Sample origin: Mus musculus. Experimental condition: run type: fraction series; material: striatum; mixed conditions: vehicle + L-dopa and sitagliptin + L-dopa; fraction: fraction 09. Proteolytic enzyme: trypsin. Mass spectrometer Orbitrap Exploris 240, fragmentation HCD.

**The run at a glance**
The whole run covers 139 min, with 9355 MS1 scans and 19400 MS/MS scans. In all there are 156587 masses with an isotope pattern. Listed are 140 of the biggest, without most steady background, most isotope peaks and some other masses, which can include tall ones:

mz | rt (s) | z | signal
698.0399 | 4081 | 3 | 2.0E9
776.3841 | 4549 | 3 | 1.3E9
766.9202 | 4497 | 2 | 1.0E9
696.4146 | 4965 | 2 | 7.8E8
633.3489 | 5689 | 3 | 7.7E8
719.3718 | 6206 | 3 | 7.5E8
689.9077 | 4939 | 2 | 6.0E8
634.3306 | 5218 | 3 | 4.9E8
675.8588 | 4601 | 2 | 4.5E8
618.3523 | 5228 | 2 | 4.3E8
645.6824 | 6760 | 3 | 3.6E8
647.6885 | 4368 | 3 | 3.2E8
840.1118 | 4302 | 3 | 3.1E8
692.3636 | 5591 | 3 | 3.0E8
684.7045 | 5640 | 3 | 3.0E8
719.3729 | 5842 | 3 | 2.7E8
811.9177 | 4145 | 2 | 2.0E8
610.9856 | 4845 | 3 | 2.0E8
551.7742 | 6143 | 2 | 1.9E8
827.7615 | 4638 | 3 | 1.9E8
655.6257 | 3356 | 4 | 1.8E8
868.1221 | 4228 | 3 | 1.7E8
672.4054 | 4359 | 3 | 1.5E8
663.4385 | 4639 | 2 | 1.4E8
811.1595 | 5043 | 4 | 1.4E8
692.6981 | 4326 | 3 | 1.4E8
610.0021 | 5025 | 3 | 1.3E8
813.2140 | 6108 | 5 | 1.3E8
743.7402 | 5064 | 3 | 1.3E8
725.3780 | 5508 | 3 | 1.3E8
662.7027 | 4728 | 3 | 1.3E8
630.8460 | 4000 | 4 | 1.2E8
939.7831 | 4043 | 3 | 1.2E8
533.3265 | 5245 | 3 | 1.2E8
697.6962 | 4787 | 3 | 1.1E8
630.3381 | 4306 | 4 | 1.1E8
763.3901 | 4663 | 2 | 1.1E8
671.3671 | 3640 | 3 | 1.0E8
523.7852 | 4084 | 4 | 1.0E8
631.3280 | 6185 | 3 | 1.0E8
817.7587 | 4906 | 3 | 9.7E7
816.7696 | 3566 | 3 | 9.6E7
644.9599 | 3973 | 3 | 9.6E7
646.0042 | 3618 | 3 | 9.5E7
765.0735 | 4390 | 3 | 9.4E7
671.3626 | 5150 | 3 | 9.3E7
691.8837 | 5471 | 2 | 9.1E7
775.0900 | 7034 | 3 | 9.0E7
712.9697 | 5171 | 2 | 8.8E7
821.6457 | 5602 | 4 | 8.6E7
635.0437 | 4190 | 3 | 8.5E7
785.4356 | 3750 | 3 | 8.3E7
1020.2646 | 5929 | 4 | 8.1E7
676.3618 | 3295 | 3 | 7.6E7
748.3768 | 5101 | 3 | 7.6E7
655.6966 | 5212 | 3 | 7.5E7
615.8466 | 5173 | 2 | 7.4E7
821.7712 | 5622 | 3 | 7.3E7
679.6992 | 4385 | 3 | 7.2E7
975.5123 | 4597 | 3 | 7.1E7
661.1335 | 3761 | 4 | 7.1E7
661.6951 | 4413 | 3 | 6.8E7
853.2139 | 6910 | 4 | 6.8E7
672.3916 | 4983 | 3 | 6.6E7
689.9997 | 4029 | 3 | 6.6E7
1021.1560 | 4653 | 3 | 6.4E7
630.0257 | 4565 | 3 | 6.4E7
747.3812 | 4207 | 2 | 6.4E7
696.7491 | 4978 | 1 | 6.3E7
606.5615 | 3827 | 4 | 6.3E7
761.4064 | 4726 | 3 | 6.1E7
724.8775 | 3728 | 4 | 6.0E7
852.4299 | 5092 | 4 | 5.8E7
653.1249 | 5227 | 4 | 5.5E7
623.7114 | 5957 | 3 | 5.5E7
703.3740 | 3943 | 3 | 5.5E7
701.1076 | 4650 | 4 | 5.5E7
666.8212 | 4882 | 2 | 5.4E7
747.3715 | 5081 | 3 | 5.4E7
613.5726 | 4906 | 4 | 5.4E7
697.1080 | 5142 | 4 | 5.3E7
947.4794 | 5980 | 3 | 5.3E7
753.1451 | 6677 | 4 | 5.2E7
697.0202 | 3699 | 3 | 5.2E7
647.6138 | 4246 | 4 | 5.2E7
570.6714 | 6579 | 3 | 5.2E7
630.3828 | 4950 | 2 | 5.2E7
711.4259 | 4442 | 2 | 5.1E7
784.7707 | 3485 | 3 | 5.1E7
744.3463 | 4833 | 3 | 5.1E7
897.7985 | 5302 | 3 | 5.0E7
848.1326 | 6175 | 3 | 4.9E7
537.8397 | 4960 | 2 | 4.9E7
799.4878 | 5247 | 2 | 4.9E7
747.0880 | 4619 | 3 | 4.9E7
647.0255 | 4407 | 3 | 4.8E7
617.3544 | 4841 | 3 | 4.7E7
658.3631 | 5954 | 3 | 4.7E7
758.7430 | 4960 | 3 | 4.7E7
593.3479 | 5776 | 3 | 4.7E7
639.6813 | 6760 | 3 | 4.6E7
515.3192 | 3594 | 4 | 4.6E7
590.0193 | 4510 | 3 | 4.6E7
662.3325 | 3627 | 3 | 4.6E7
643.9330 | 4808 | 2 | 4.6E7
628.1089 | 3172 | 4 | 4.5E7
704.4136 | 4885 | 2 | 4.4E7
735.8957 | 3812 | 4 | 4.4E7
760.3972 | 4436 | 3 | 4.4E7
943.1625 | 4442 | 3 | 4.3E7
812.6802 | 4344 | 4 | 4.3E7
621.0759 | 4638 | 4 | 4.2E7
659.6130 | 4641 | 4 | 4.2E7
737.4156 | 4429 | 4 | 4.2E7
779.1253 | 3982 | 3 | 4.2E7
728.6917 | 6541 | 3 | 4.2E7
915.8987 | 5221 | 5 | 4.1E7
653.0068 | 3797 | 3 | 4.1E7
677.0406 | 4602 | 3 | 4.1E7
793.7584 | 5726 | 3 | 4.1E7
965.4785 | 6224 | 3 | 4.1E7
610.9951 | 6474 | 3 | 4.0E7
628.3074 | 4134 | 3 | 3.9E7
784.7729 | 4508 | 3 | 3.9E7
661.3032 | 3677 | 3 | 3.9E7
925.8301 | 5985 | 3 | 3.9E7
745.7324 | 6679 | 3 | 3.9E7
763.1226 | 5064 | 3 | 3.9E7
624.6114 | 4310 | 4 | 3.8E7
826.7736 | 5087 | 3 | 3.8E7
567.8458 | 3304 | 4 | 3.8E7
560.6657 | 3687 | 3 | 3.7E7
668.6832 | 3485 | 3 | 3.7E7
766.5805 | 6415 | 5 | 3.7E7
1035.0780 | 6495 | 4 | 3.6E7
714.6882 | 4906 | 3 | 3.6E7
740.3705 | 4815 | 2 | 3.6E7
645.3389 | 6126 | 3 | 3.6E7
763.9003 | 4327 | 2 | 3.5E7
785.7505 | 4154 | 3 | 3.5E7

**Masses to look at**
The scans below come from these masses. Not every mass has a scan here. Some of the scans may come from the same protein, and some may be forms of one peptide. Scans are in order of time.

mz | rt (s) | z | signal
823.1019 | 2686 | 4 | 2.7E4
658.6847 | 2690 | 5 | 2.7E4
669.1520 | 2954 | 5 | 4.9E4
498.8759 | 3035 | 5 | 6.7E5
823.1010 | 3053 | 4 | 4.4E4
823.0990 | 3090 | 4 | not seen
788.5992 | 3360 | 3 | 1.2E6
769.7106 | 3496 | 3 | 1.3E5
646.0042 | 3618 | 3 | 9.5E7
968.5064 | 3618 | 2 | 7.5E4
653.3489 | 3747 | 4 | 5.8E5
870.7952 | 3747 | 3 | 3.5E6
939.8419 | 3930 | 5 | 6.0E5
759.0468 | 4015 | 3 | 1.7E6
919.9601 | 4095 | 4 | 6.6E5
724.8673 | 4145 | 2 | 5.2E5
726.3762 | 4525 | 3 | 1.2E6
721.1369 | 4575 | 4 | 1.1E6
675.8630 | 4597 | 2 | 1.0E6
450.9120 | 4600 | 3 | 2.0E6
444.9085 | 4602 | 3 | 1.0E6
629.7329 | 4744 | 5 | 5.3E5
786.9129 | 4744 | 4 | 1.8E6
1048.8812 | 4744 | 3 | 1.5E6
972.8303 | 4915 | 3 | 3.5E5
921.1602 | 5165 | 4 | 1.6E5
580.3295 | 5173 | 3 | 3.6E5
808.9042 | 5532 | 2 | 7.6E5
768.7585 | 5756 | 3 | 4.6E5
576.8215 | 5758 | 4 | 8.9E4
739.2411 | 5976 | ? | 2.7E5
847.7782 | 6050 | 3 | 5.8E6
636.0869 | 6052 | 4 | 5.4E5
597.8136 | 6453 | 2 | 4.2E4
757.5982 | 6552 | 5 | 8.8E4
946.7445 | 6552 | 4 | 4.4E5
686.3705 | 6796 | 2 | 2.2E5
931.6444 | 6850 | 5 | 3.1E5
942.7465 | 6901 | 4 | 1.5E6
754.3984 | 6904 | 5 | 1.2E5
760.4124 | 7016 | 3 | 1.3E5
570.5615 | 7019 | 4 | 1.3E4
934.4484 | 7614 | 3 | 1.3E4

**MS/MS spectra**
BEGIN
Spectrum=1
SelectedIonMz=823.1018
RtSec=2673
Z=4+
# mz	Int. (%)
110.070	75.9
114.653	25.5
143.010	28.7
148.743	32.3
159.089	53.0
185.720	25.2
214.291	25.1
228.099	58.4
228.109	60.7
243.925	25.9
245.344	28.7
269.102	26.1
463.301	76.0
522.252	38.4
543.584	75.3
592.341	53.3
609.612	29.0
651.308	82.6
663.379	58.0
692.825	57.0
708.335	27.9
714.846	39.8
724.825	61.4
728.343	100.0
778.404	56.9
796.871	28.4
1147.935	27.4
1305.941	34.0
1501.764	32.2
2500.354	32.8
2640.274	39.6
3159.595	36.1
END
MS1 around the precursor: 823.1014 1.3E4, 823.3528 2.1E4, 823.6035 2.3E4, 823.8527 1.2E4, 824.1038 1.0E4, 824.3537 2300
Possible identities:
1. [+229.1629]-FRQHMENEM[+15.9949]AHYAC[+57.0215]DC[+57.0215]WDAESK[+229.1629] (strong, 90%)
Source protein: Glycine--tRNA ligase (Gars1, Q9CZD3)
What each peak is: 463.301 y2, 592.341 y3, 663.379 y4, 778.404 y5, 651.308 b8(2+), 724.825 b9(2+), 110.070 imm(H), 159.089 imm(W)

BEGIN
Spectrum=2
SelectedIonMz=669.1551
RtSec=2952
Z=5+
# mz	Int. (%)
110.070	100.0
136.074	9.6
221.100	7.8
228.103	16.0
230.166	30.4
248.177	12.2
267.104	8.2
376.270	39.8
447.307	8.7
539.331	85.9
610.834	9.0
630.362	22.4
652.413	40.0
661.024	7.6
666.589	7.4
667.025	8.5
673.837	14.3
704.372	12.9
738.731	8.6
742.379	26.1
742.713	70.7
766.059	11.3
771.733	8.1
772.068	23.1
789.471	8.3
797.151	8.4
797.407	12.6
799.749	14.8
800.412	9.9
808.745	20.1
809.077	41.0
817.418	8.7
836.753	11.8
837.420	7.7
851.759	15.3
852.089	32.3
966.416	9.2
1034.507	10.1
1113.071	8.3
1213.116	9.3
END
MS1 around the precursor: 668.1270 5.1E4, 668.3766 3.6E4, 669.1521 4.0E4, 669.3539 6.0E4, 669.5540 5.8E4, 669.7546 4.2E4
Possible identities:
1. [+229.1629]-TTQNVK[+229.1629]EPGRYTFEDAQEHIYK[+229.1629] (strong, 90%)
Source protein: Regulator of G-protein signaling 7 (Rgs7, O54829)
What each peak is: 376.270 y1, 539.331 y2, 652.413 y3, 789.471 y4, 630.362 b7(2+), 661.024 b13(3+), 1113.071 b15(2+), 742.379 b15(3+), 766.059 b16(3+), 808.745 b17(3+), 851.759 b18(3+), 267.104 int EH, 110.070 imm(H), 136.074 imm(Y), 230.166 whole tag, 809.077 b17(3+) 13C, 852.089 b18(3+) 13C

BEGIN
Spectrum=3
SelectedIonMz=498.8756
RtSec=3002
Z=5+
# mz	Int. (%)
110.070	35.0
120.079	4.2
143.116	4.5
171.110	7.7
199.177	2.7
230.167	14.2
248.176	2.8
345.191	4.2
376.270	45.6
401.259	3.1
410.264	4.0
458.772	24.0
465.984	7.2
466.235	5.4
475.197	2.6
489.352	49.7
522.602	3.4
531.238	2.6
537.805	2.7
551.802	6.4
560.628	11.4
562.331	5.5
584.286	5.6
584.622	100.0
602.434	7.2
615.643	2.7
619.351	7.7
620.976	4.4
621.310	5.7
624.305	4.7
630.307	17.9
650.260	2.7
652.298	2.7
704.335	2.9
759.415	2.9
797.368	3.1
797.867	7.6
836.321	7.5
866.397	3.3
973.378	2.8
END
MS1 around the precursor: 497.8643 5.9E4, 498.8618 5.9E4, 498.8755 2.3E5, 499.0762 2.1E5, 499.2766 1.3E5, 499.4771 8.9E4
Possible identities:
1. [+229.1629]-DVK[+229.1629]N[+0.9840]GEC[+57.0215]FRADHLLK[+229.1629] (very strong, 98%)
Source protein: Glycine--tRNA ligase (Gars1, Q9CZD3)
What each peak is: 376.270 y1, 489.352 y2, 602.434 y3, 345.191 b1, 401.259 b3(2+), 458.772 b4(2+), 551.802 b6(2+), 522.602 b9(3+), 584.622 b11(3+), 630.307 b12(3+), 110.070 imm(H), 120.079 imm(F), 230.167 whole tag

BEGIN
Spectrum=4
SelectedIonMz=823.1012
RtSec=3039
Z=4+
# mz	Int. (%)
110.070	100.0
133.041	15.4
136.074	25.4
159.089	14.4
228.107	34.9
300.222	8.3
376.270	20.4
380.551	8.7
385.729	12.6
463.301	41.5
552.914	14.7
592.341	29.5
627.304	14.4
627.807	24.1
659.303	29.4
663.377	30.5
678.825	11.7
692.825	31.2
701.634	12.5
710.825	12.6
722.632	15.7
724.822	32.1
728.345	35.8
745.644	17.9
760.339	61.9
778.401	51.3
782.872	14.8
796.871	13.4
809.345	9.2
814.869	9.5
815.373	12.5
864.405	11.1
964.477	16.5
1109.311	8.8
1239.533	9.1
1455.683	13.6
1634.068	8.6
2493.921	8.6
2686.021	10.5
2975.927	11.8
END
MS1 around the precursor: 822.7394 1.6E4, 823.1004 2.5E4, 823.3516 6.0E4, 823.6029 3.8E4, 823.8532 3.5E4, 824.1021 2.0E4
Same precursor as scan 1, but 6 min later. A modification may sit on another residue here, which would move the fragments between the two sites. The peaks in common include scan 1's b9(2+), y2, y3, y4 and y5.
Possible identities:
1. [+229.1629]-FRQHM[+15.9949]ENEMAHYAC[+57.0215]DC[+57.0215]WDAESK[+229.1629] (very strong, 98%)
Source protein: Glycine--tRNA ligase (Gars1, Q9CZD3)
What each peak is: 376.270 y1, 463.301 y2, 592.341 y3, 663.377 y4, 778.401 y5, 964.477 y6, 1239.533 y8, 659.303 b8(2+), 724.822 b9(2+), 760.339 b10(2+), 552.914 b11(3+), 722.632 b15(3+), 1455.683 b10-CH4SO, 110.070 imm(H), 133.041 imm(C(cam)), 136.074 imm(Y), 159.089 imm(W)

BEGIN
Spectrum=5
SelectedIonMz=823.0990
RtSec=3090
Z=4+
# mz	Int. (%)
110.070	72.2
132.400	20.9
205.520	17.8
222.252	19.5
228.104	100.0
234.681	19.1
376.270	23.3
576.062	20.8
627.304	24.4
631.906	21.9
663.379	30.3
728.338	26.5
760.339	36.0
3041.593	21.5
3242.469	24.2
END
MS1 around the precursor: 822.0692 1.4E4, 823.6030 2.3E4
Possible identities:
1. [+229.1629]-FRQHM[+15.9949]ENEMAHYAC[+57.0215]DC[+57.0215]WDAESK[+229.1629] (very weak, 35%)
2. [+229.1629]-FRQHMENEM[+15.9949]AHYAC[+57.0215]DC[+57.0215]WDAESK[+229.1629] (very weak, 25%)
3. other (weak, 40%)
Source protein: Glycine--tRNA ligase (Gars1, Q9CZD3), if the peptide is right
What each peak is, taking the likeliest candidate: 376.270 y1, 663.379 y4, 760.339 b10(2+), 110.070 imm(H)

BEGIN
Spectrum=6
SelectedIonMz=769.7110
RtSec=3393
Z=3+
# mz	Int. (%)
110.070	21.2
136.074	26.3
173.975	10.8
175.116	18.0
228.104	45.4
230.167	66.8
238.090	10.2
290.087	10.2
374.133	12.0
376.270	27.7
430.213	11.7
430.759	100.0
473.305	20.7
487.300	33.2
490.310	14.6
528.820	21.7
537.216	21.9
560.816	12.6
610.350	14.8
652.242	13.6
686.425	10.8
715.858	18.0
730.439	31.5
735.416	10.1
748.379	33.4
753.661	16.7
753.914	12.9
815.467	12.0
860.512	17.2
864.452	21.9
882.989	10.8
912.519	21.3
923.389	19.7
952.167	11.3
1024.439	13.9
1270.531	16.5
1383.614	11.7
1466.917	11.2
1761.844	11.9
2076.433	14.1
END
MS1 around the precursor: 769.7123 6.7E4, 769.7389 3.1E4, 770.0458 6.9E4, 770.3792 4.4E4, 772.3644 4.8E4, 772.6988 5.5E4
Possible identities:
1. [+229.1629]-K[+229.1629]GTDIM[+15.9949]YTGTLDC[+57.0215]W[+15.9949]R (strong, 90%)
Source protein: ADP/ATP translocase 2 (Slc25a5, P51881)
What each peak is: 175.116 y1, 537.216 y3, 652.242 y4, 923.389 y7, 1024.439 y8, 860.512 b4, 430.759 b4(2+), 487.300 b5(2+), 560.816 b6(2+), 1270.531 y10-CH4SO, 1383.614 y11-CH4SO, 748.379 prec-CH4SO(3+), 136.074 imm(Y), 230.167 whole tag

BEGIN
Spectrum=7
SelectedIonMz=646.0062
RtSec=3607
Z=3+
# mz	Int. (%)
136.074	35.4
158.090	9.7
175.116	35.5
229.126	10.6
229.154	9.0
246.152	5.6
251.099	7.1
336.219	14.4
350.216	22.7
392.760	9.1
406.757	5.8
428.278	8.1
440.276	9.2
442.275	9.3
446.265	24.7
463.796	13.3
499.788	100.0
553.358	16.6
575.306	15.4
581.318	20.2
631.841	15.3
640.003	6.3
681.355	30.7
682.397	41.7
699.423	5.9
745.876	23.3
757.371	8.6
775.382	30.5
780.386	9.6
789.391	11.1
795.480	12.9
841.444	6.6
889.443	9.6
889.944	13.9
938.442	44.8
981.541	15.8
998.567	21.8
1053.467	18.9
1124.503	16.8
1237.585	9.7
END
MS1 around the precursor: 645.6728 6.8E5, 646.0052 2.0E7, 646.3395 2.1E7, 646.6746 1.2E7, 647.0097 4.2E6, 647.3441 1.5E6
Possible identities:
1. [+229.1629]-ARLELADYEAESLAR (very strong, 99%)
Source protein: Regulator of G-protein signaling 7 (Rgs7, O54829)
What each peak is: 175.116 y1, 246.152 y2, 446.265 y4, 575.306 y5, 775.382 y7, 938.442 y8, 1053.467 y9, 1124.503 y10, 1237.585 y11, 229.154 b2(2+), 699.423 b4, 350.216 b4(2+), 406.757 b5(2+), 442.275 b6(2+), 998.567 b7, 499.788 b7(2+), 581.318 b8(2+), 681.355 b10(2+), 745.876 b11(2+), 789.391 b12(2+), 158.090 y1-NH3, 229.126 y2-NH3, 757.371 y7-H2O, 440.276 b2-NH3, 553.358 b3-NH3, 682.397 b4-NH3, 795.480 b5-NH3, 981.541 b7-NH3, 780.386 b12-H2O(2+), 640.003 prec-H2O(3+), 136.074 imm(Y)

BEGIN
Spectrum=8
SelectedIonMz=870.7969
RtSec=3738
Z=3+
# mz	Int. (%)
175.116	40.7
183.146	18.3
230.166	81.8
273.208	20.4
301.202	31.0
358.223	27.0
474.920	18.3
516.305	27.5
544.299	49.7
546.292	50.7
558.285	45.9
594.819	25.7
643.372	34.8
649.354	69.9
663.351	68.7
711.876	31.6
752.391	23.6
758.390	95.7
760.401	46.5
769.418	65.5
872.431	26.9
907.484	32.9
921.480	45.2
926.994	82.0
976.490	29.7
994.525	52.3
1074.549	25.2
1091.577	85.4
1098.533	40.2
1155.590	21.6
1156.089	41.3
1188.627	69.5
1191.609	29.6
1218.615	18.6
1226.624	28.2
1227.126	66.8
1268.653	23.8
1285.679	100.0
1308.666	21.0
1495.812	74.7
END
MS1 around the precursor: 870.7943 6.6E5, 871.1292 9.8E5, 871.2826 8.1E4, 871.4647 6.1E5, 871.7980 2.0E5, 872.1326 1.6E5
Possible identities:
1. [+229.1629]-AGWVDNSRPLPPPPQPLGAQQR (very strong, 99%)
Source protein: Serine/threonine-protein kinase LMTK3 (Lmtk3, Q5XJV6)
What each peak is: 175.116 y1, 769.418 y7, 994.525 y9, 1091.577 y10, 546.292 y10(2+), 1188.627 y11, 594.819 y11(2+), 1285.679 y12, 1495.812 y14, 926.994 y17(2+), 1155.590 y21(2+), 301.202 b1, 358.223 b2, 544.299 b3, 758.390 b5, 872.431 b6, 558.285 b8(2+), 663.351 b10(2+), 711.876 b11(2+), 760.401 b12(2+), 921.480 b15(2+), 752.391 y7-NH3, 1074.549 y10-NH3, 1268.653 y12-NH3, 1098.533 b8-NH3, 1308.666 b10-NH3, 273.208 a1, 516.305 a3, 230.166 whole tag, 1156.089 y21(2+) 13C

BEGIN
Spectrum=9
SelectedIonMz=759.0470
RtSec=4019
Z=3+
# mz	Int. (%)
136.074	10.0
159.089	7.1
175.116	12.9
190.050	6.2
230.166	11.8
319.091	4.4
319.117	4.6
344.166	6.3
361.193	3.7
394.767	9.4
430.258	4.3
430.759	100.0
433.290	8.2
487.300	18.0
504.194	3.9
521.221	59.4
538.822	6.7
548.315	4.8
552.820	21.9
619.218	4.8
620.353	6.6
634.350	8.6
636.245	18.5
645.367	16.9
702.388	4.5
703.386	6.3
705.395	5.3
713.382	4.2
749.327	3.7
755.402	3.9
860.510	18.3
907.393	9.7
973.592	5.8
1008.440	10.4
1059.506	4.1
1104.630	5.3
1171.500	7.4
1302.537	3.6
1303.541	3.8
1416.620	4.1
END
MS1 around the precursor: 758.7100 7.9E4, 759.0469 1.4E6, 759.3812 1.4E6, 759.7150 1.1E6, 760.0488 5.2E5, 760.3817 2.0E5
Against scan 6, the neutral mass is about 31.99 Da lighter. The peaks in common include scan 6's b4, b4(2+), b5(2+) and y1.
Possible identities:
1. [+229.1629]-K[+229.1629]GTDIMYTGTLDC[+57.0215]WR (very strong, 99%)
Source protein: ADP/ATP translocase 2 (Slc25a5, P51881)
What each peak is: 175.116 y1, 361.193 y2, 521.221 y3, 636.245 y4, 749.327 y5, 907.393 y7, 1008.440 y8, 1171.500 y9, 1302.537 y10, 860.510 b4, 430.759 b4(2+), 973.592 b5, 487.300 b5(2+), 1104.630 b6, 552.820 b6(2+), 634.350 b7(2+), 713.382 b9(2+), 344.166 y2-NH3, 504.194 y3-NH3, 619.218 y4-NH3, 136.074 imm(Y), 159.089 imm(W), 230.166 whole tag, 1303.541 y10 13C

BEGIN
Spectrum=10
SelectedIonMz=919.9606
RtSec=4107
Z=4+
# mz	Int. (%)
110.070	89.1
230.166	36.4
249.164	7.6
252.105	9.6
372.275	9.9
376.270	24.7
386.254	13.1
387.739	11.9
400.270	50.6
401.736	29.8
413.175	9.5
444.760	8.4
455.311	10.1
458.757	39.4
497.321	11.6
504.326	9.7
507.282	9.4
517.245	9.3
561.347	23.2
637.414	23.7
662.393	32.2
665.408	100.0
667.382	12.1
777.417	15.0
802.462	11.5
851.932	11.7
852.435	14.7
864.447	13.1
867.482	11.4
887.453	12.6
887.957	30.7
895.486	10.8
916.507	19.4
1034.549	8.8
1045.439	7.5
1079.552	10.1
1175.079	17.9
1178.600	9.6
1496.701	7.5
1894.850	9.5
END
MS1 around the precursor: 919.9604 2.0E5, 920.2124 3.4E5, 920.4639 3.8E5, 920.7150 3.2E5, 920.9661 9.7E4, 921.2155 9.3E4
Possible identities:
1. [+229.1629]-GLPPAHNPWEPK[+229.1629]PDWAC[+57.0215]SGSLGSDTGQK[+229.1629] (very strong, 99%)
Source protein: Na(+)/H(+) exchange regulatory cofactor NHE-RF2 (Nherf2, Q9JHL1)
What each peak is: 376.270 y1, 504.326 y2, 561.347 y3, 662.393 y4, 777.417 y5, 864.447 y6, 1034.549 y8, 1178.600 y10, 1496.701 y13, 1894.850 y16, 1175.079 y18(2+), 400.270 b2, 497.321 b3, 665.408 b5, 802.462 b6, 401.736 b6(2+), 916.507 b7, 458.757 b7(2+), 507.282 b8(2+), 372.275 a2, 637.414 a5, 252.105 int HN, 413.175 int PWE, 455.311 int PK[+229.1629], 517.245 int PPAHN, 667.382 int PK[+229.1629]PD, 867.482 int PWEPK[+229.1629], 110.070 imm(H), 230.166 whole tag

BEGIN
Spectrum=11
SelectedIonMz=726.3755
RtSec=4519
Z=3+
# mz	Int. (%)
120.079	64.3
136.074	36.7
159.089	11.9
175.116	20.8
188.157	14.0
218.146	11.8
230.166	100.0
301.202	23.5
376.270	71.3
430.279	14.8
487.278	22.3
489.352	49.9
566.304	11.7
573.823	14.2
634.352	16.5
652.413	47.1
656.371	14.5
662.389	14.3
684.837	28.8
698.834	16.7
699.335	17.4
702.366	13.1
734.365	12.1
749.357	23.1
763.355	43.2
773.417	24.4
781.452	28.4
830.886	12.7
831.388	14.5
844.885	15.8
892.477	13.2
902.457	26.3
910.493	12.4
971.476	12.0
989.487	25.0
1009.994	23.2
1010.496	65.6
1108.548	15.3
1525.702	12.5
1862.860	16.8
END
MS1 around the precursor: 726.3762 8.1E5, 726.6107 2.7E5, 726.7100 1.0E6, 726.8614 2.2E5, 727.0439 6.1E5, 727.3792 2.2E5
Possible identities:
1. [+229.1629]-AWFRESFNEEYLK[+229.1629] (very strong, 99%)
Source protein: Acid sphingomyelinase-like phosphodiesterase 3b (Smpdl3b, P58242)
What each peak is: 376.270 y1, 489.352 y2, 652.413 y3, 781.452 y4, 910.493 y5, 301.202 b1, 487.278 b2, 698.834 b9(2+), 1525.702 b10, 763.355 b10(2+), 844.885 b11(2+), 892.477 y5-H2O, 773.417 b4-NH3, 902.457 b5-NH3, 989.487 b6-NH3, 120.079 imm(F), 136.074 imm(Y), 159.089 imm(W), 230.166 whole tag, 699.335 b9(2+) 13C

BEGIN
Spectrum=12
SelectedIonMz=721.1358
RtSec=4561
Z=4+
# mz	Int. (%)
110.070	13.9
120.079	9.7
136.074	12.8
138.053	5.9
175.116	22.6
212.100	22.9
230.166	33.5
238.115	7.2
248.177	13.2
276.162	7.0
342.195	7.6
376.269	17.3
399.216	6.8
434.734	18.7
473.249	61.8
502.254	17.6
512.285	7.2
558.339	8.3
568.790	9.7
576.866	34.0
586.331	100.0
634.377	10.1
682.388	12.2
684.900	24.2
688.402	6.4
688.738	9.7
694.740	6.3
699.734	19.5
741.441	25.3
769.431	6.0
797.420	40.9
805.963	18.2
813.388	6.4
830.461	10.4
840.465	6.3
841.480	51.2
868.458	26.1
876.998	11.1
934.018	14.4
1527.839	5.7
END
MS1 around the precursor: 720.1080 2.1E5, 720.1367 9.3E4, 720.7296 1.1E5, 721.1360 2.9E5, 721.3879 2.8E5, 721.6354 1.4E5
Possible identities:
1. [+229.1629]-QDLPNAM[+15.9949]NAAEITDK[+229.1629]LGLHSLR (very strong, 99%)
Source protein: ADP-ribosylation factor 1 (Arf1, P84078) (or a close relative)
What each peak is: 175.116 y1, 512.285 y4, 682.388 y6, 576.866 y8(2+), 634.377 y9(2+), 684.900 y10(2+), 741.441 y11(2+), 805.963 y12(2+), 841.480 y13(2+), 876.998 y14(2+), 934.018 y15(2+), 473.249 b2, 586.331 b3, 797.420 b5, 868.458 b6, 558.339 a3, 769.431 a5, 840.465 a6, 212.100 int PN, 110.070 imm(H), 230.166 whole tag

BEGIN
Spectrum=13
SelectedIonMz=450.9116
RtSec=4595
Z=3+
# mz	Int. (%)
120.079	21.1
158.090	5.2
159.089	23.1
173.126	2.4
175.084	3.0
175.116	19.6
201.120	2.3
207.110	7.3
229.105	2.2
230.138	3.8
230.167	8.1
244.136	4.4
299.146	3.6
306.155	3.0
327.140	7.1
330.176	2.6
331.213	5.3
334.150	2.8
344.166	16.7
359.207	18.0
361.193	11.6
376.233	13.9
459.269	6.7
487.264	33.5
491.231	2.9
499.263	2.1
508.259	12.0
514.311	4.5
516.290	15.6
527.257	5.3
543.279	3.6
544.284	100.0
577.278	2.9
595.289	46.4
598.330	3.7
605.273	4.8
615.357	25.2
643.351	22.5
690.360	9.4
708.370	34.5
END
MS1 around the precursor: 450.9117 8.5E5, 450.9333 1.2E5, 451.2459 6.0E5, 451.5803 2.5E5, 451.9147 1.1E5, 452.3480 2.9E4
Possible identities:
1. [+229.1629]-EQGVLSFWR (very strong, 99%)
Source protein: ADP/ATP translocase 2 (Slc25a5, P51881)
What each peak is: 175.116 y1, 361.193 y2, 508.259 y3, 595.289 y4, 708.370 y5, 359.207 b1, 487.264 b2, 544.284 b3, 643.351 b4, 158.090 y1-NH3, 344.166 y2-NH3, 491.231 y3-NH3, 577.278 y4-H2O, 690.360 y5-H2O, 527.257 b3-NH3, 331.213 a1, 459.269 a2, 516.290 a3, 615.357 a4, 173.126 int LS-CO, 201.120 int LS, 306.155 int FW-CO, 334.150 int FW, 120.079 imm(F), 159.089 imm(W), 230.167 whole tag

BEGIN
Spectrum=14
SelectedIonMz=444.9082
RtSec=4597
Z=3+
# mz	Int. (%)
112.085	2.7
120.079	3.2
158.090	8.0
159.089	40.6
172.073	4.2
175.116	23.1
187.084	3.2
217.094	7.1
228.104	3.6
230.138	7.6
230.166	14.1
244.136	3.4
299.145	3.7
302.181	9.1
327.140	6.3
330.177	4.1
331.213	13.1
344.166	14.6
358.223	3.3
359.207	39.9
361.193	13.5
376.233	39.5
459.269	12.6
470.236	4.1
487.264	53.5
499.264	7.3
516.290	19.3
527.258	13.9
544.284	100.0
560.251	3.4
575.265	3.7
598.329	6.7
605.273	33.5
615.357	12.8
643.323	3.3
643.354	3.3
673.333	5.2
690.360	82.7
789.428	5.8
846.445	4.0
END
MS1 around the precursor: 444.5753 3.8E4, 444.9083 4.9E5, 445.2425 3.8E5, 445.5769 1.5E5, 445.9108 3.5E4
Against scan 13, this peptide measures about 18.01 Da lighter. Recurring here: that scan's b1, b2, b3, b4, y1 and y2. Shifted by that mass: that scan's y5 to 690.360.
Possible identities:
1. [+229.1629]-EQGVLS[-18.0106]FWR (strong, 90%)
Source protein: ADP/ATP translocase 2 (Slc25a5, P51881)
What each peak is: 175.116 y1, 361.193 y2, 690.360 y5, 789.428 y6, 846.445 y7, 359.207 b1, 487.264 b2, 544.284 b3, 643.354 b4, 158.090 y1-NH3, 344.166 y2-NH3, 560.251 y4-NH3, 673.333 y5-NH3, 470.236 b2-NH3, 527.258 b3-NH3, 331.213 a1, 459.269 a2, 516.290 a3, 615.357 a4, 217.094 int S[-18.0106]F, 330.177 int LS[-18.0106]F, 112.085 imm(R-NH3), 120.079 imm(F), 159.089 imm(W), 230.166 whole tag

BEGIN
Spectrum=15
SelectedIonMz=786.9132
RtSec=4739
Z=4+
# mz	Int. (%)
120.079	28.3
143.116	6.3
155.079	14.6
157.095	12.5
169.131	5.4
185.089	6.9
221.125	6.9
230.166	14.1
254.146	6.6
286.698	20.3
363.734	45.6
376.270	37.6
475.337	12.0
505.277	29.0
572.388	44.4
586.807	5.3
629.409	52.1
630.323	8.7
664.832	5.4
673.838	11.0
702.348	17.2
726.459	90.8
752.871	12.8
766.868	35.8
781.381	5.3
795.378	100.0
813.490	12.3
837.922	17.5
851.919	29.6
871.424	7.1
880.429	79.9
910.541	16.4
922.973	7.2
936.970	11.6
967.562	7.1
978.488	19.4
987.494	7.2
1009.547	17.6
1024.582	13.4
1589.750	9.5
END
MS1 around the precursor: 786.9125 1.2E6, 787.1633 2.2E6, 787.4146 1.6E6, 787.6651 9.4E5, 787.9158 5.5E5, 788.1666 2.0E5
Possible identities:
1. [+229.1629]-GPRPGSLDYSSGEGLGLTFGGPSPGPVK[+229.1629] (very strong, 99%)
Source protein: SH3 and multiple ankyrin repeat domains protein 3 (Shank3, Q4ACU6)
What each peak is: 376.270 y1, 475.337 y2, 572.388 y3, 286.698 y3(2+), 629.409 y4, 726.459 y5, 363.734 y5(2+), 813.490 y6, 910.541 y7, 967.562 y8, 1024.582 y9, 1009.547 b8, 505.277 b8(2+), 586.807 b9(2+), 630.323 b10(2+), 673.838 b11(2+), 702.348 b12(2+), 766.868 b13(2+), 1589.750 b14, 795.378 b14(2+), 851.919 b15(2+), 880.429 b16(2+), 936.970 b17(2+), 987.494 b18(2+), 664.832 b11-H2O(2+), 871.424 b16-H2O(2+), 978.488 b18-H2O(2+), 155.079 int PG, 157.095 int PS-CO, 185.089 int PS, 254.146 int GPV, 120.079 imm(F), 230.166 whole tag

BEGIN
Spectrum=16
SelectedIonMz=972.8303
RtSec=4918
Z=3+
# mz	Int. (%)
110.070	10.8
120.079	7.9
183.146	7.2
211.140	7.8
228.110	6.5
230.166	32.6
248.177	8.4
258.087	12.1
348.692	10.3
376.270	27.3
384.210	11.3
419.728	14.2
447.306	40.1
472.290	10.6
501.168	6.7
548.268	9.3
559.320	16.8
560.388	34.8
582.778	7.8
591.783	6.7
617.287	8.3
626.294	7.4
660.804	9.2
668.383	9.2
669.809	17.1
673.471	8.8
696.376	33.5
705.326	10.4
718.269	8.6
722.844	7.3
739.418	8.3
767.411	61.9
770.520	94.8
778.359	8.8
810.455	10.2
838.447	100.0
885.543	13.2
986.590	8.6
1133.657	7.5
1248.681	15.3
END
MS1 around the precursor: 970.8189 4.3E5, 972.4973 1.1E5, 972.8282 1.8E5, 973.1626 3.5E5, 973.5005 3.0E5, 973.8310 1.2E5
Possible identities:
1. [+229.1629]-LESHAAPC[+57.0215]SSSAQLDFTDPLLAK[+229.1629] (very strong, 99%)
Source protein: Ectopic P granules protein 5 homolog (Epg5, Q80TA9)
What each peak is: 376.270 y1, 447.306 y2, 560.388 y3, 673.471 y4, 770.520 y5, 885.543 y6, 986.590 y7, 1133.657 y8, 1248.681 y9, 472.290 b2, 559.320 b3, 696.376 b4, 348.692 b4(2+), 767.411 b5, 384.210 b5(2+), 838.447 b6, 419.728 b6(2+), 548.268 b8(2+), 591.783 b9(2+), 778.359 b13(2+), 582.778 b9-H2O(2+), 626.294 b10-H2O(2+), 669.809 b11-H2O(2+), 705.326 b12-H2O(2+), 668.383 a4, 739.418 a5, 810.455 a6, 183.146 int PL-CO, 211.140 int PL, 258.087 int PC[+57.0215], 110.070 imm(H), 120.079 imm(F), 230.166 whole tag

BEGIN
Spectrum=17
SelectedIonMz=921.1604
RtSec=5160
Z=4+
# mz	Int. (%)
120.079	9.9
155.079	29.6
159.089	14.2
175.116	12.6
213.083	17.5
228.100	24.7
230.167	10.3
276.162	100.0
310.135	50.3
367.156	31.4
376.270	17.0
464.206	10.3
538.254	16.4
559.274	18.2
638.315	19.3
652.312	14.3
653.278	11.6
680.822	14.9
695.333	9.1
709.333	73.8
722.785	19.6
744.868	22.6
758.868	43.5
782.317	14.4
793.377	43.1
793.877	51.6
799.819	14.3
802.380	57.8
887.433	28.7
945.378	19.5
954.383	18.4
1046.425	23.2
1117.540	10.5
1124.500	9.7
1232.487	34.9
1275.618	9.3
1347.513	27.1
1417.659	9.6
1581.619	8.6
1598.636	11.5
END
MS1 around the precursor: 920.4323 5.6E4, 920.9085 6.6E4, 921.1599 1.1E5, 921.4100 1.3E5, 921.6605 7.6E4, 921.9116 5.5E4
Possible identities:
1. [+229.1629]-ERGWSGNTWGGVSIGPPDPGPN[+0.9840]GETYEDFDTR with an M+1 precursor (strong, 90%)
Source protein: Small ribosomal subunit protein uS5m (Mrps5, Q99N87)
What each peak is: 175.116 y1, 276.162 y2, 538.254 y4, 653.278 y5, 782.317 y6, 945.378 y7, 1046.425 y8, 1232.487 y10, 1347.513 y11, 722.785 y12(2+), 1598.636 y14, 799.819 y14(2+), 954.383 y17(2+), 1117.540 b8, 559.274 b8(2+), 652.312 b9(2+), 680.822 b10(2+), 1417.659 b11, 709.333 b11(2+), 758.868 b12(2+), 802.380 b13(2+), 887.433 b15(2+), 1581.619 y14-NH3, 793.377 b13-H2O(2+), 155.079 int GP, 213.083 int PD, 310.135 int PPD, 367.156 int GPPD, 464.206 int PPDPG, 120.079 imm(F), 159.089 imm(W), 230.167 whole tag, 793.877 b13-H2O(2+) 13C

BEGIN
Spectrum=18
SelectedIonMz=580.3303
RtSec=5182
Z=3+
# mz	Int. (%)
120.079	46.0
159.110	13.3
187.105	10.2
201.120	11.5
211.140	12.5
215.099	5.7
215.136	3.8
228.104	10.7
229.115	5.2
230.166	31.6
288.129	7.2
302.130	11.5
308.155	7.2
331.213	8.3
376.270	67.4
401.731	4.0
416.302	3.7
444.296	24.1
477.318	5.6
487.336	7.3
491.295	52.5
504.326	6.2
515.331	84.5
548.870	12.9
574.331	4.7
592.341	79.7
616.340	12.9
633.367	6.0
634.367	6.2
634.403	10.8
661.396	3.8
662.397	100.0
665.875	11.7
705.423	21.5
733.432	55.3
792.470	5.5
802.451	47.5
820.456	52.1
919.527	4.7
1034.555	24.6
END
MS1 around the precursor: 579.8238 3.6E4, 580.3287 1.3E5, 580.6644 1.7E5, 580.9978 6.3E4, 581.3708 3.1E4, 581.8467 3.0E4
Possible identities:
1. [+229.1629]-TLAFASVDLTN[+0.9840]K[+229.1629] (very strong, 99%)
Source protein: Acyl-coenzyme A thioesterase 13 (Acot13, Q9CQR4)
What each peak is: 376.270 y1, 491.295 y2, 592.341 y3, 705.423 y4, 820.456 y5, 331.213 b1, 444.296 b2, 515.331 b3, 662.397 b4, 733.432 b5, 919.527 b7, 1034.555 b8, 802.451 b6-H2O, 416.302 a2, 487.336 a3, 634.403 a4, 574.331 prec-H2O(3+), 159.110 int SV-CO, 187.105 int SV, 201.120 int DL-CO, 215.099 int VD, 215.136 int LT, 229.115 int DL, 302.130 int SVD, 120.079 imm(F), 230.166 whole tag

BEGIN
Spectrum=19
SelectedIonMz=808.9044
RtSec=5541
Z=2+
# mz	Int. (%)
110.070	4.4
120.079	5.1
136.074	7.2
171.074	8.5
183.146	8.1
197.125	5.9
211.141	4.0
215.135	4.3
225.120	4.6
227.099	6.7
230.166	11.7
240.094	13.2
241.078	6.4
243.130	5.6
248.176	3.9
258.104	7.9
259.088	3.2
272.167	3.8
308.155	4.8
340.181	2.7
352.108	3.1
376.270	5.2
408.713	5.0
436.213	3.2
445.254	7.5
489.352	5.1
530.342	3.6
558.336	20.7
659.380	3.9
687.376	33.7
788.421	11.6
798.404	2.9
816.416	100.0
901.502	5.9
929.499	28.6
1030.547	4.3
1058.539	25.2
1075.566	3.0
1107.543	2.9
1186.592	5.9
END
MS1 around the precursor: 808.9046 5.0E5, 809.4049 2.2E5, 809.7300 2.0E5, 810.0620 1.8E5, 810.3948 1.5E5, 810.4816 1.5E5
Possible identities: unidentified

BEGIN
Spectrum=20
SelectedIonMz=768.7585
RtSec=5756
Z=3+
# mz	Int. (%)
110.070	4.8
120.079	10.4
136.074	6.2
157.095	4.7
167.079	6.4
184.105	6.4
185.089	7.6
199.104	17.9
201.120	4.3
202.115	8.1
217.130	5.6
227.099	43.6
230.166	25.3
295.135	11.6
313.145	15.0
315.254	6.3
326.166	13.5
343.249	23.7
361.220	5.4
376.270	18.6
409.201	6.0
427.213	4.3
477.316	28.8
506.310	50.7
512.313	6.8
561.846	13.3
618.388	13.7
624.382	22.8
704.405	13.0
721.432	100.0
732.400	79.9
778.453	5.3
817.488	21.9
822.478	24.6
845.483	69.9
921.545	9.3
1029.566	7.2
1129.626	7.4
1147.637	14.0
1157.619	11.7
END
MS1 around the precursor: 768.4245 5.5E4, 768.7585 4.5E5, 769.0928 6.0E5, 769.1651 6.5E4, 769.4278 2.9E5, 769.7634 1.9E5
Possible identities:
1. [+229.1629]-LYPELPSQPEVTPFTK[+229.1629] (very strong, 99%)
Source protein: Ectopic P granules protein 5 homolog (Epg5, Q80TA9)
What each peak is: 376.270 y1, 477.316 y2, 624.382 y3, 721.432 y4, 361.220 y4(2+), 822.478 y5, 921.545 y6, 1147.637 y8, 343.249 b1, 506.310 b2, 732.400 b4, 845.483 b5, 1029.566 b7, 1157.619 b8, 704.405 y4-NH3, 1129.626 y8-H2O, 315.254 a1, 817.488 a5, 157.095 int PS-CO, 167.079 int PS-H2O, 185.089 int PS, 199.104 int TP, 201.120 int VT, 227.099 int PE, 295.135 int PSQ-H2O, 313.145 int PSQ, 326.166 int PEV, 427.213 int ELPS, 120.079 imm(F), 136.074 imm(Y), 230.166 whole tag

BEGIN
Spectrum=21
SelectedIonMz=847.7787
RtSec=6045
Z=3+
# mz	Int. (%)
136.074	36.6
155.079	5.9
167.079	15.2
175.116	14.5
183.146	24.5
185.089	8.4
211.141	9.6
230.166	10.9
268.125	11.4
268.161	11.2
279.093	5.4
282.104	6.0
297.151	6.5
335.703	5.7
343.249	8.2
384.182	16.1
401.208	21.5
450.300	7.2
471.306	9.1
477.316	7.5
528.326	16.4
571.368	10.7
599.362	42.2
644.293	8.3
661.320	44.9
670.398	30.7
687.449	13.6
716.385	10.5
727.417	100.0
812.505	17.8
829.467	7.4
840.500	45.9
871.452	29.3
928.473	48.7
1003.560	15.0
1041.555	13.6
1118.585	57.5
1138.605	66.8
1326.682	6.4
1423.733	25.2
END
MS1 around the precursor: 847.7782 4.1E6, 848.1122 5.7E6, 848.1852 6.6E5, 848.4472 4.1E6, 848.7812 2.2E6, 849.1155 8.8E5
Possible identities:
1. [+229.1629]-LGAGAAGLYDPSTPLGPLPYPER (very strong, 99%)
Source protein: SH3 and multiple ankyrin repeat domains protein 3 (Shank3, Q4ACU6)
What each peak is: 175.116 y1, 401.208 y3, 661.320 y5, 871.452 y7, 928.473 y8, 1041.555 y9, 1138.605 y10, 1326.682 y12, 1423.733 y13, 343.249 b1, 471.306 b3, 528.326 b4, 599.362 b5, 670.398 b6, 727.417 b7, 840.500 b8, 1003.560 b9, 1118.585 b10, 384.182 y3-NH3, 644.293 y5-NH3, 571.368 a5, 812.505 a8, 155.079 int GP, 167.079 int PS-H2O, 183.146 int PL-CO, 185.089 int PS, 211.141 int PL, 268.161 int PLG, 279.093 int YD, 136.074 imm(Y), 230.166 whole tag

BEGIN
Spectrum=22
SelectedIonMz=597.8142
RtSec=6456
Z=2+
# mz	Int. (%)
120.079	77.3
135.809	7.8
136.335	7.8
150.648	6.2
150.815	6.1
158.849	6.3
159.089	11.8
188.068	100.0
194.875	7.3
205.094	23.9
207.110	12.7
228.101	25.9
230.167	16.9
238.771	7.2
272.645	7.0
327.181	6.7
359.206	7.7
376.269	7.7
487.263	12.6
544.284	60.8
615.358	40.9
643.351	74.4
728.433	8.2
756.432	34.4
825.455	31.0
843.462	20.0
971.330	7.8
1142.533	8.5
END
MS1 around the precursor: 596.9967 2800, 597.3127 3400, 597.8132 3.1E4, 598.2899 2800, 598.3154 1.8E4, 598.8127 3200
Against scan 13, the neutral mass is about 156.10 Da lighter. Shared peaks include that scan's b1, b2, b3 and b4. Shifted by that mass: that scan's y2 to 205.094 (y1 here).
Possible identities:
1. [+229.1629]-EQGVLSFW (very strong, 99%)
Source protein: ADP/ATP translocase 2 (Slc25a5, P51881)
What each peak is: 205.094 y1, 359.206 b1, 487.263 b2, 544.284 b3, 643.351 b4, 756.432 b5, 843.462 b6, 825.455 b6-H2O, 615.358 a4, 728.433 a5, 120.079 imm(F), 159.089 imm(W), 230.167 whole tag

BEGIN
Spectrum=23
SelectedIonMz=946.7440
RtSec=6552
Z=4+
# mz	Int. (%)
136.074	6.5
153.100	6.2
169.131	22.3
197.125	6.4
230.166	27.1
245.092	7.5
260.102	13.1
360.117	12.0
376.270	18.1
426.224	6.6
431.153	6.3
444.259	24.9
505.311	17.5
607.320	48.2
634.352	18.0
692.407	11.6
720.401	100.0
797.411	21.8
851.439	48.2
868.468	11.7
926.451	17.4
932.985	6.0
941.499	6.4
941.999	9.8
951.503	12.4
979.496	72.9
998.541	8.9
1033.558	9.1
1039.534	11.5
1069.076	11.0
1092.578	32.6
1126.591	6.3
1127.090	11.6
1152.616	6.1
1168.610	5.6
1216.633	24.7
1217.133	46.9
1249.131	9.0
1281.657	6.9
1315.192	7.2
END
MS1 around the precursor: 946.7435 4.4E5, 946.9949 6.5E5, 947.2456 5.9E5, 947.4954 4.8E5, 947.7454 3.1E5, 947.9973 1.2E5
Possible identities:
1. [+229.1629]-VDYIMQLPVPM[+15.9949]DAALNK[+229.1629]EELLEYEEK[+229.1629] (very strong, 99%)
Source protein: Ubiquitin carboxyl-terminal hydrolase 5 (Usp5, P56399)
What each peak is: 376.270 y1, 505.311 y2, 634.352 y3, 797.411 y4, 926.451 y5, 1039.534 y6, 1152.616 y7, 1281.657 y8, 941.499 y11(2+), 1033.558 y13(2+), 1069.076 y14(2+), 1126.591 y15(2+), 444.259 b2, 607.320 b3, 720.401 b4, 851.439 b5, 979.496 b6, 1092.578 b7, 932.985 y11-NH3(2+), 692.407 a4, 951.503 a6, 169.131 int PV-CO, 197.125 int PV, 245.092 int PM[+15.9949], 260.102 int MQ, 360.117 int PM[+15.9949]D, 431.153 int PM[+15.9949]DA, 136.074 imm(Y), 230.166 whole tag, 941.999 y11(2+) 13C, 1127.090 y15(2+) 13C

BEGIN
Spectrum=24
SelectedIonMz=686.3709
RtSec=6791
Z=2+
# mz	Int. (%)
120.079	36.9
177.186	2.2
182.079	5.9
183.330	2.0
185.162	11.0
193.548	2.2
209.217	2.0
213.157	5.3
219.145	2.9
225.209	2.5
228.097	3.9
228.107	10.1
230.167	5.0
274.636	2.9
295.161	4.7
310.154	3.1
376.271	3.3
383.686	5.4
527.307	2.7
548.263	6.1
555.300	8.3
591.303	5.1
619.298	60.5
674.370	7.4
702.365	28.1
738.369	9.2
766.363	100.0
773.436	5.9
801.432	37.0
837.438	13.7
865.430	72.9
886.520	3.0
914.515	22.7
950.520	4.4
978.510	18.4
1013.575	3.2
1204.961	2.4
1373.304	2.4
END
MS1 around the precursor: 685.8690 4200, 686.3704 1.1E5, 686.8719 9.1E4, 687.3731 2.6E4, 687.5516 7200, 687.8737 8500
Possible identities:
1. [+229.1629]-GM[+15.9949]GGAFVLVLY (very strong, 99%)
Source protein: ADP/ATP translocase 2 (Slc25a5, P51881) (or a close relative)
What each peak is: 182.079 y1, 295.161 y2, 548.263 b4, 619.298 b5, 766.363 b6, 865.430 b7, 978.510 b8, 555.300 b5-CH4SO, 702.365 b6-CH4SO, 801.432 b7-CH4SO, 914.515 b8-CH4SO, 591.303 a5, 738.369 a6, 837.438 a7, 950.520 a8, 185.162 int VL-CO, 213.157 int VL, 120.079 imm(F), 230.167 whole tag

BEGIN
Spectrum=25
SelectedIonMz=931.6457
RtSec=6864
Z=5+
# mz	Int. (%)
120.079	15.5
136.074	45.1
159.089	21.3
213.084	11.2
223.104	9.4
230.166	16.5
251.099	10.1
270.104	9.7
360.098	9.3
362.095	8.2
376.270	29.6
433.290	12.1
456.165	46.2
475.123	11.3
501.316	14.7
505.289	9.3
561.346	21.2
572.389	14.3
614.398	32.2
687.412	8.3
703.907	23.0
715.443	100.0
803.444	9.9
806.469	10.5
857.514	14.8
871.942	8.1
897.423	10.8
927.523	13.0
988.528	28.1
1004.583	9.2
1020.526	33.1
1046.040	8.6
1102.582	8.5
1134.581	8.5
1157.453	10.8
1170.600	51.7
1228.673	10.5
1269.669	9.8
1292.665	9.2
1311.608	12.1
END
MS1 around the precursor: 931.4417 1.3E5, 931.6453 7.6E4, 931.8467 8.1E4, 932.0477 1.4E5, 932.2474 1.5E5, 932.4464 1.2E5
Possible identities:
1. [+229.1629]-LGTITPDGADVYSYDEDDMVLDPSLAEHLSHFGIDM[+15.9949]LK[+229.1629] (strong, 90%)
Source protein: Ubiquitin carboxyl-terminal hydrolase 5 (Usp5, P56399)
What each peak is: 376.270 y1, 1292.665 y9, 871.942 y13(2+), 1020.526 y16(2+), 1134.581 y18(2+), 501.316 b3, 614.398 b4, 715.443 b5, 927.523 b7, 1170.600 b10, 1269.669 b11, 572.389 y3-CH4SO, 687.412 y4-CH4SO, 857.514 y6-CH4SO, 1004.583 y7-CH4SO, 1228.673 y9-CH4SO, 988.528 y16-CH4SO(2+), 1102.582 y18-CH4SO(2+), 213.084 int PD, 223.104 int YS-CO, 251.099 int YS, 270.104 int PDG, 360.098 int DED, 362.095 int DDM, 456.165 int PDGAD, 475.123 int DEDD, 120.079 imm(F), 136.074 imm(Y), 230.166 whole tag

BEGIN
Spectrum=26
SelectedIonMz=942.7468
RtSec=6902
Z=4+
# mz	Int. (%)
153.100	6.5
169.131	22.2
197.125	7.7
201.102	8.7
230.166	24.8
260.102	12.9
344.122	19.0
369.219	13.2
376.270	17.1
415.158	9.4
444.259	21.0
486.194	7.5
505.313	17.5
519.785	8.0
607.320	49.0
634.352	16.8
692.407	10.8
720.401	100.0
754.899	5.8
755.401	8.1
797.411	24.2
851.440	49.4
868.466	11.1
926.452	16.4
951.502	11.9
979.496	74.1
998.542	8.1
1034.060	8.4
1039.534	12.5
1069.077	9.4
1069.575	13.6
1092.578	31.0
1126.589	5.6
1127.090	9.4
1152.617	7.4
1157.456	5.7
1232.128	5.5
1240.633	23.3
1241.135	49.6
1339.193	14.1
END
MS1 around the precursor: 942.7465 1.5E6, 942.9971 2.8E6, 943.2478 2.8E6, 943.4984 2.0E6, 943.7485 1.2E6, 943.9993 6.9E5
Against scan 23, this peptide measures about 15.99 Da lighter. Recurring here: that scan's y2, y3, y4, y5, y6, y7, y14(2+) and y15(2+).
Possible identities:
1. [+229.1629]-VDYIMQLPVPMDAALNK[+229.1629]EELLEYEEK[+229.1629] (very strong, 99%)
Source protein: Ubiquitin carboxyl-terminal hydrolase 5 (Usp5, P56399)
What each peak is: 376.270 y1, 505.313 y2, 634.352 y3, 797.411 y4, 926.452 y5, 1039.534 y6, 1152.617 y7, 1069.077 y14(2+), 1126.589 y15(2+), 1240.633 y17(2+), 444.259 b2, 607.320 b3, 720.401 b4, 851.440 b5, 979.496 b6, 1092.578 b7, 1232.128 y17-NH3(2+), 692.407 a4, 951.502 a6, 169.131 int PV-CO, 197.125 int PV, 260.102 int MQ, 344.122 int PMD, 415.158 int PMDA, 486.194 int PMDAA, 230.166 whole tag, 1069.575 y14(2+) 13C, 1127.090 y15(2+) 13C, 1241.135 y17(2+) 13C

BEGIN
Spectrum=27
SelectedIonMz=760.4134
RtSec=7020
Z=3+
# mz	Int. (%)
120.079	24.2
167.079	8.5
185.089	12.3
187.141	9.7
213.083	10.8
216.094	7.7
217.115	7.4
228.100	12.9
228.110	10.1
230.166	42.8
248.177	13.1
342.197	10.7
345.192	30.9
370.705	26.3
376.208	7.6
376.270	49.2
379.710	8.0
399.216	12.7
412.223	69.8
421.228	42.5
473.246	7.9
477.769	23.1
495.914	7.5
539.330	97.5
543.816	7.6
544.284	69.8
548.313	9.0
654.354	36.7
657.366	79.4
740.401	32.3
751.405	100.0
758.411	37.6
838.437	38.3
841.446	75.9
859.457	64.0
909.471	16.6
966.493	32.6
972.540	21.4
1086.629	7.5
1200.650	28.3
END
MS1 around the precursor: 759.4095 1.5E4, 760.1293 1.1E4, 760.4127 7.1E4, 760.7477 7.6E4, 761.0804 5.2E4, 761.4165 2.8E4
Possible identities:
1. [+229.1629]-N[+0.9840]AGALTTLLDLGASPDYK[+229.1629] (very strong, 99%)
Source protein: SH3 and multiple ankyrin repeat domains protein 3 (Shank3, Q4ACU6)
What each peak is: 376.270 y1, 539.330 y2, 654.354 y3, 751.405 y4, 376.208 y4(2+), 838.437 y5, 909.471 y6, 966.493 y7, 345.192 b1, 473.246 b3, 544.284 b4, 657.366 b5, 758.411 b6, 859.457 b7, 972.540 b8, 1200.650 b10, 740.401 b6-H2O, 841.446 b7-H2O, 167.079 int SP-H2O, 185.089 int SP, 213.083 int PD, 216.094 int GAS, 342.197 int LLD, 399.216 int LDLG, 230.166 whole tag

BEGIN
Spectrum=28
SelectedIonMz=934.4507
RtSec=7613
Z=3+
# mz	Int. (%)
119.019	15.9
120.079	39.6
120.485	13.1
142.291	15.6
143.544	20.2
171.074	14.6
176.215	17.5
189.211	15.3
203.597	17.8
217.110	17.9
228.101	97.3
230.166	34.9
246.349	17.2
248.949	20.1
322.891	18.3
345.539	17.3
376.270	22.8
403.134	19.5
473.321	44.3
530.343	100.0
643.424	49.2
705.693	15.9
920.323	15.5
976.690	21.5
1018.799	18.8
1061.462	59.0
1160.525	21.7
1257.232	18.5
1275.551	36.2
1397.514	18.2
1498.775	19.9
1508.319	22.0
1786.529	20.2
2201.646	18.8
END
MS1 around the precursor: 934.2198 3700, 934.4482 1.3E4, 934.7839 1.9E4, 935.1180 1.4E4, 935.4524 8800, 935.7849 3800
Possible identities:
1. [+229.1629]-LDMDGDGQVDFDEFMTILGPK[+229.1629] (strong, 90%)
Source protein: Calcium-binding protein 8 (Caln1, Q9JJG7)
What each peak is: 376.270 y1, 473.321 y2, 530.343 y3, 643.424 y4, 1061.462 b8, 1160.525 b9, 1275.551 b10, 120.079 imm(F), 230.166 whole tag

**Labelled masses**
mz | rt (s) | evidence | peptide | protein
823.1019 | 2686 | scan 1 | [+229.1629]-FRQHMENEM[+15.9949]AHYAC[+57.0215]DC[+57.0215]WDAESK[+229.1629] | Gars1
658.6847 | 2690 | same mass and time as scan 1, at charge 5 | [+229.1629]-FRQHMENEM[+15.9949]AHYAC[+57.0215]DC[+57.0215]WDAESK[+229.1629] | Gars1
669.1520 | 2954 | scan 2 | [+229.1629]-TTQNVK[+229.1629]EPGRYTFEDAQEHIYK[+229.1629] | Rgs7
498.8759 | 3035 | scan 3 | [+229.1629]-DVK[+229.1629]N[+0.9840]GEC[+57.0215]FRADHLLK[+229.1629] | Gars1
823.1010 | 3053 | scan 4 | [+229.1629]-FRQHM[+15.9949]ENEMAHYAC[+57.0215]DC[+57.0215]WDAESK[+229.1629] | Gars1
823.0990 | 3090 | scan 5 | [+229.1629]-FRQHM[+15.9949]ENEMAHYAC[+57.0215]DC[+57.0215]WDAESK[+229.1629] (only a guess) | Gars1, if the peptide is right
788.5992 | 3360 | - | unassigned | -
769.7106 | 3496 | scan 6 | [+229.1629]-K[+229.1629]GTDIM[+15.9949]YTGTLDC[+57.0215]W[+15.9949]R | Slc25a5
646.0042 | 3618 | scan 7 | [+229.1629]-ARLELADYEAESLAR | Rgs7
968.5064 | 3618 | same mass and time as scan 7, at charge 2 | [+229.1629]-ARLELADYEAESLAR | Rgs7
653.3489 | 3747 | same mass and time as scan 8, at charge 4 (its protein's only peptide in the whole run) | [+229.1629]-AGWVDNSRPLPPPPQPLGAQQR | Lmtk3 (rests on one peptide)
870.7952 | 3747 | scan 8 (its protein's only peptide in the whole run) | [+229.1629]-AGWVDNSRPLPPPPQPLGAQQR | Lmtk3 (rests on one peptide)
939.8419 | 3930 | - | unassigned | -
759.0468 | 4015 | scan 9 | [+229.1629]-K[+229.1629]GTDIMYTGTLDC[+57.0215]WR | Slc25a5
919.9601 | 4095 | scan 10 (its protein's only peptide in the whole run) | [+229.1629]-GLPPAHNPWEPK[+229.1629]PDWAC[+57.0215]SGSLGSDTGQK[+229.1629] | Nherf2 (rests on one peptide)
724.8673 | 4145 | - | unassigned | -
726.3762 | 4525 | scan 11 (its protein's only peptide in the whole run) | [+229.1629]-AWFRESFNEEYLK[+229.1629] | Smpdl3b (rests on one peptide)
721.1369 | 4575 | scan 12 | [+229.1629]-QDLPNAM[+15.9949]NAAEITDK[+229.1629]LGLHSLR | Arf1 (or a close relative)
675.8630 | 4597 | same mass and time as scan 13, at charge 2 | [+229.1629]-EQGVLSFWR | Slc25a5
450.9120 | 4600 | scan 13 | [+229.1629]-EQGVLSFWR | Slc25a5
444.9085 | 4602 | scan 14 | [+229.1629]-EQGVLS[-18.0106]FWR | Slc25a5
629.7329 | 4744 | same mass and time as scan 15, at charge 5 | [+229.1629]-GPRPGSLDYSSGEGLGLTFGGPSPGPVK[+229.1629] | Shank3
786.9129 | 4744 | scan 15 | [+229.1629]-GPRPGSLDYSSGEGLGLTFGGPSPGPVK[+229.1629] | Shank3
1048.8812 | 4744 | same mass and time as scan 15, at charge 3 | [+229.1629]-GPRPGSLDYSSGEGLGLTFGGPSPGPVK[+229.1629] | Shank3
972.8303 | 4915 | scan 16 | [+229.1629]-LESHAAPC[+57.0215]SSSAQLDFTDPLLAK[+229.1629] | Epg5
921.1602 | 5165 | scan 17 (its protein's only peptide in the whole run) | [+229.1629]-ERGWSGNTWGGVSIGPPDPGPN[+0.9840]GETYEDFDTR with an M+1 precursor | Mrps5 (rests on one peptide)
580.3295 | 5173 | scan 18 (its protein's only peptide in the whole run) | [+229.1629]-TLAFASVDLTN[+0.9840]K[+229.1629] | Acot13 (rests on one peptide)
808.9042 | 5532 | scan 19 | unassigned | -
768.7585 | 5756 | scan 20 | [+229.1629]-LYPELPSQPEVTPFTK[+229.1629] | Epg5
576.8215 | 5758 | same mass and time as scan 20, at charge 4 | [+229.1629]-LYPELPSQPEVTPFTK[+229.1629] | Epg5
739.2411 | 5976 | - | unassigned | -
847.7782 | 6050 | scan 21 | [+229.1629]-LGAGAAGLYDPSTPLGPLPYPER | Shank3
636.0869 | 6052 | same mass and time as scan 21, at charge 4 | [+229.1629]-LGAGAAGLYDPSTPLGPLPYPER | Shank3
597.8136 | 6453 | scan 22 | [+229.1629]-EQGVLSFW | Slc25a5
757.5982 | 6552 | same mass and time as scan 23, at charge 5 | [+229.1629]-VDYIMQLPVPM[+15.9949]DAALNK[+229.1629]EELLEYEEK[+229.1629] | Usp5
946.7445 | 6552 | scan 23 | [+229.1629]-VDYIMQLPVPM[+15.9949]DAALNK[+229.1629]EELLEYEEK[+229.1629] | Usp5
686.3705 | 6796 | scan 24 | [+229.1629]-GM[+15.9949]GGAFVLVLY | Slc25a5 (or a close relative)
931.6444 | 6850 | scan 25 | [+229.1629]-LGTITPDGADVYSYDEDDMVLDPSLAEHLSHFGIDM[+15.9949]LK[+229.1629] | Usp5
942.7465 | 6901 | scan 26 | [+229.1629]-VDYIMQLPVPMDAALNK[+229.1629]EELLEYEEK[+229.1629] | Usp5
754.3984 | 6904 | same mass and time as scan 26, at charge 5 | [+229.1629]-VDYIMQLPVPMDAALNK[+229.1629]EELLEYEEK[+229.1629] | Usp5
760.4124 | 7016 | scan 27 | [+229.1629]-N[+0.9840]AGALTTLLDLGASPDYK[+229.1629] | Shank3
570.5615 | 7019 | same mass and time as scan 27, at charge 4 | [+229.1629]-N[+0.9840]AGALTTLLDLGASPDYK[+229.1629] | Shank3
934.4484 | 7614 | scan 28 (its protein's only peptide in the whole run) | [+229.1629]-LDMDGDGQVDFDEFMTILGPK[+229.1629] | Caln1 (rests on one peptide)

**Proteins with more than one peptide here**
- Scans 1, 3 and 4: 2 peptides of Glycine--tRNA ligase (Gars1, Q9CZD3). These scans cover residues 195-209 and 419-440 of its 729 residues. Scan 5 may belong here too.
- Scans 2 and 7: 2 peptides of Regulator of G-protein signaling 7 (Rgs7, O54829). These scans cover residues 141-155 and 407-428 of its 469 residues.
- Scans 6, 9, 13, 14, 22 and 24: 4 peptides of ADP/ATP translocase 2 (Slc25a5, P51881). These scans cover residues 64-72, 245-259 and 281-291 of its 298 residues. 1 of the peptides could also come from a close relative.
- Scans 15, 21 and 27: 3 peptides of SH3 and multiple ankyrin repeat domains protein 3 (Shank3, Q4ACU6). These scans cover residues 195-212, 862-884 and 990-1017 of its 1730 residues.
- Scans 16 and 20: 2 peptides of Ectopic P granules protein 5 homolog (Epg5, Q80TA9). These scans cover residues 237-252 and 1464-1486 of its 2572 residues.
- Scans 23, 25 and 26: 2 peptides of Ubiquitin carboxyl-terminal hydrolase 5 (Usp5, P56399). These scans cover residues 248-285 and 483-508 of its 858 residues.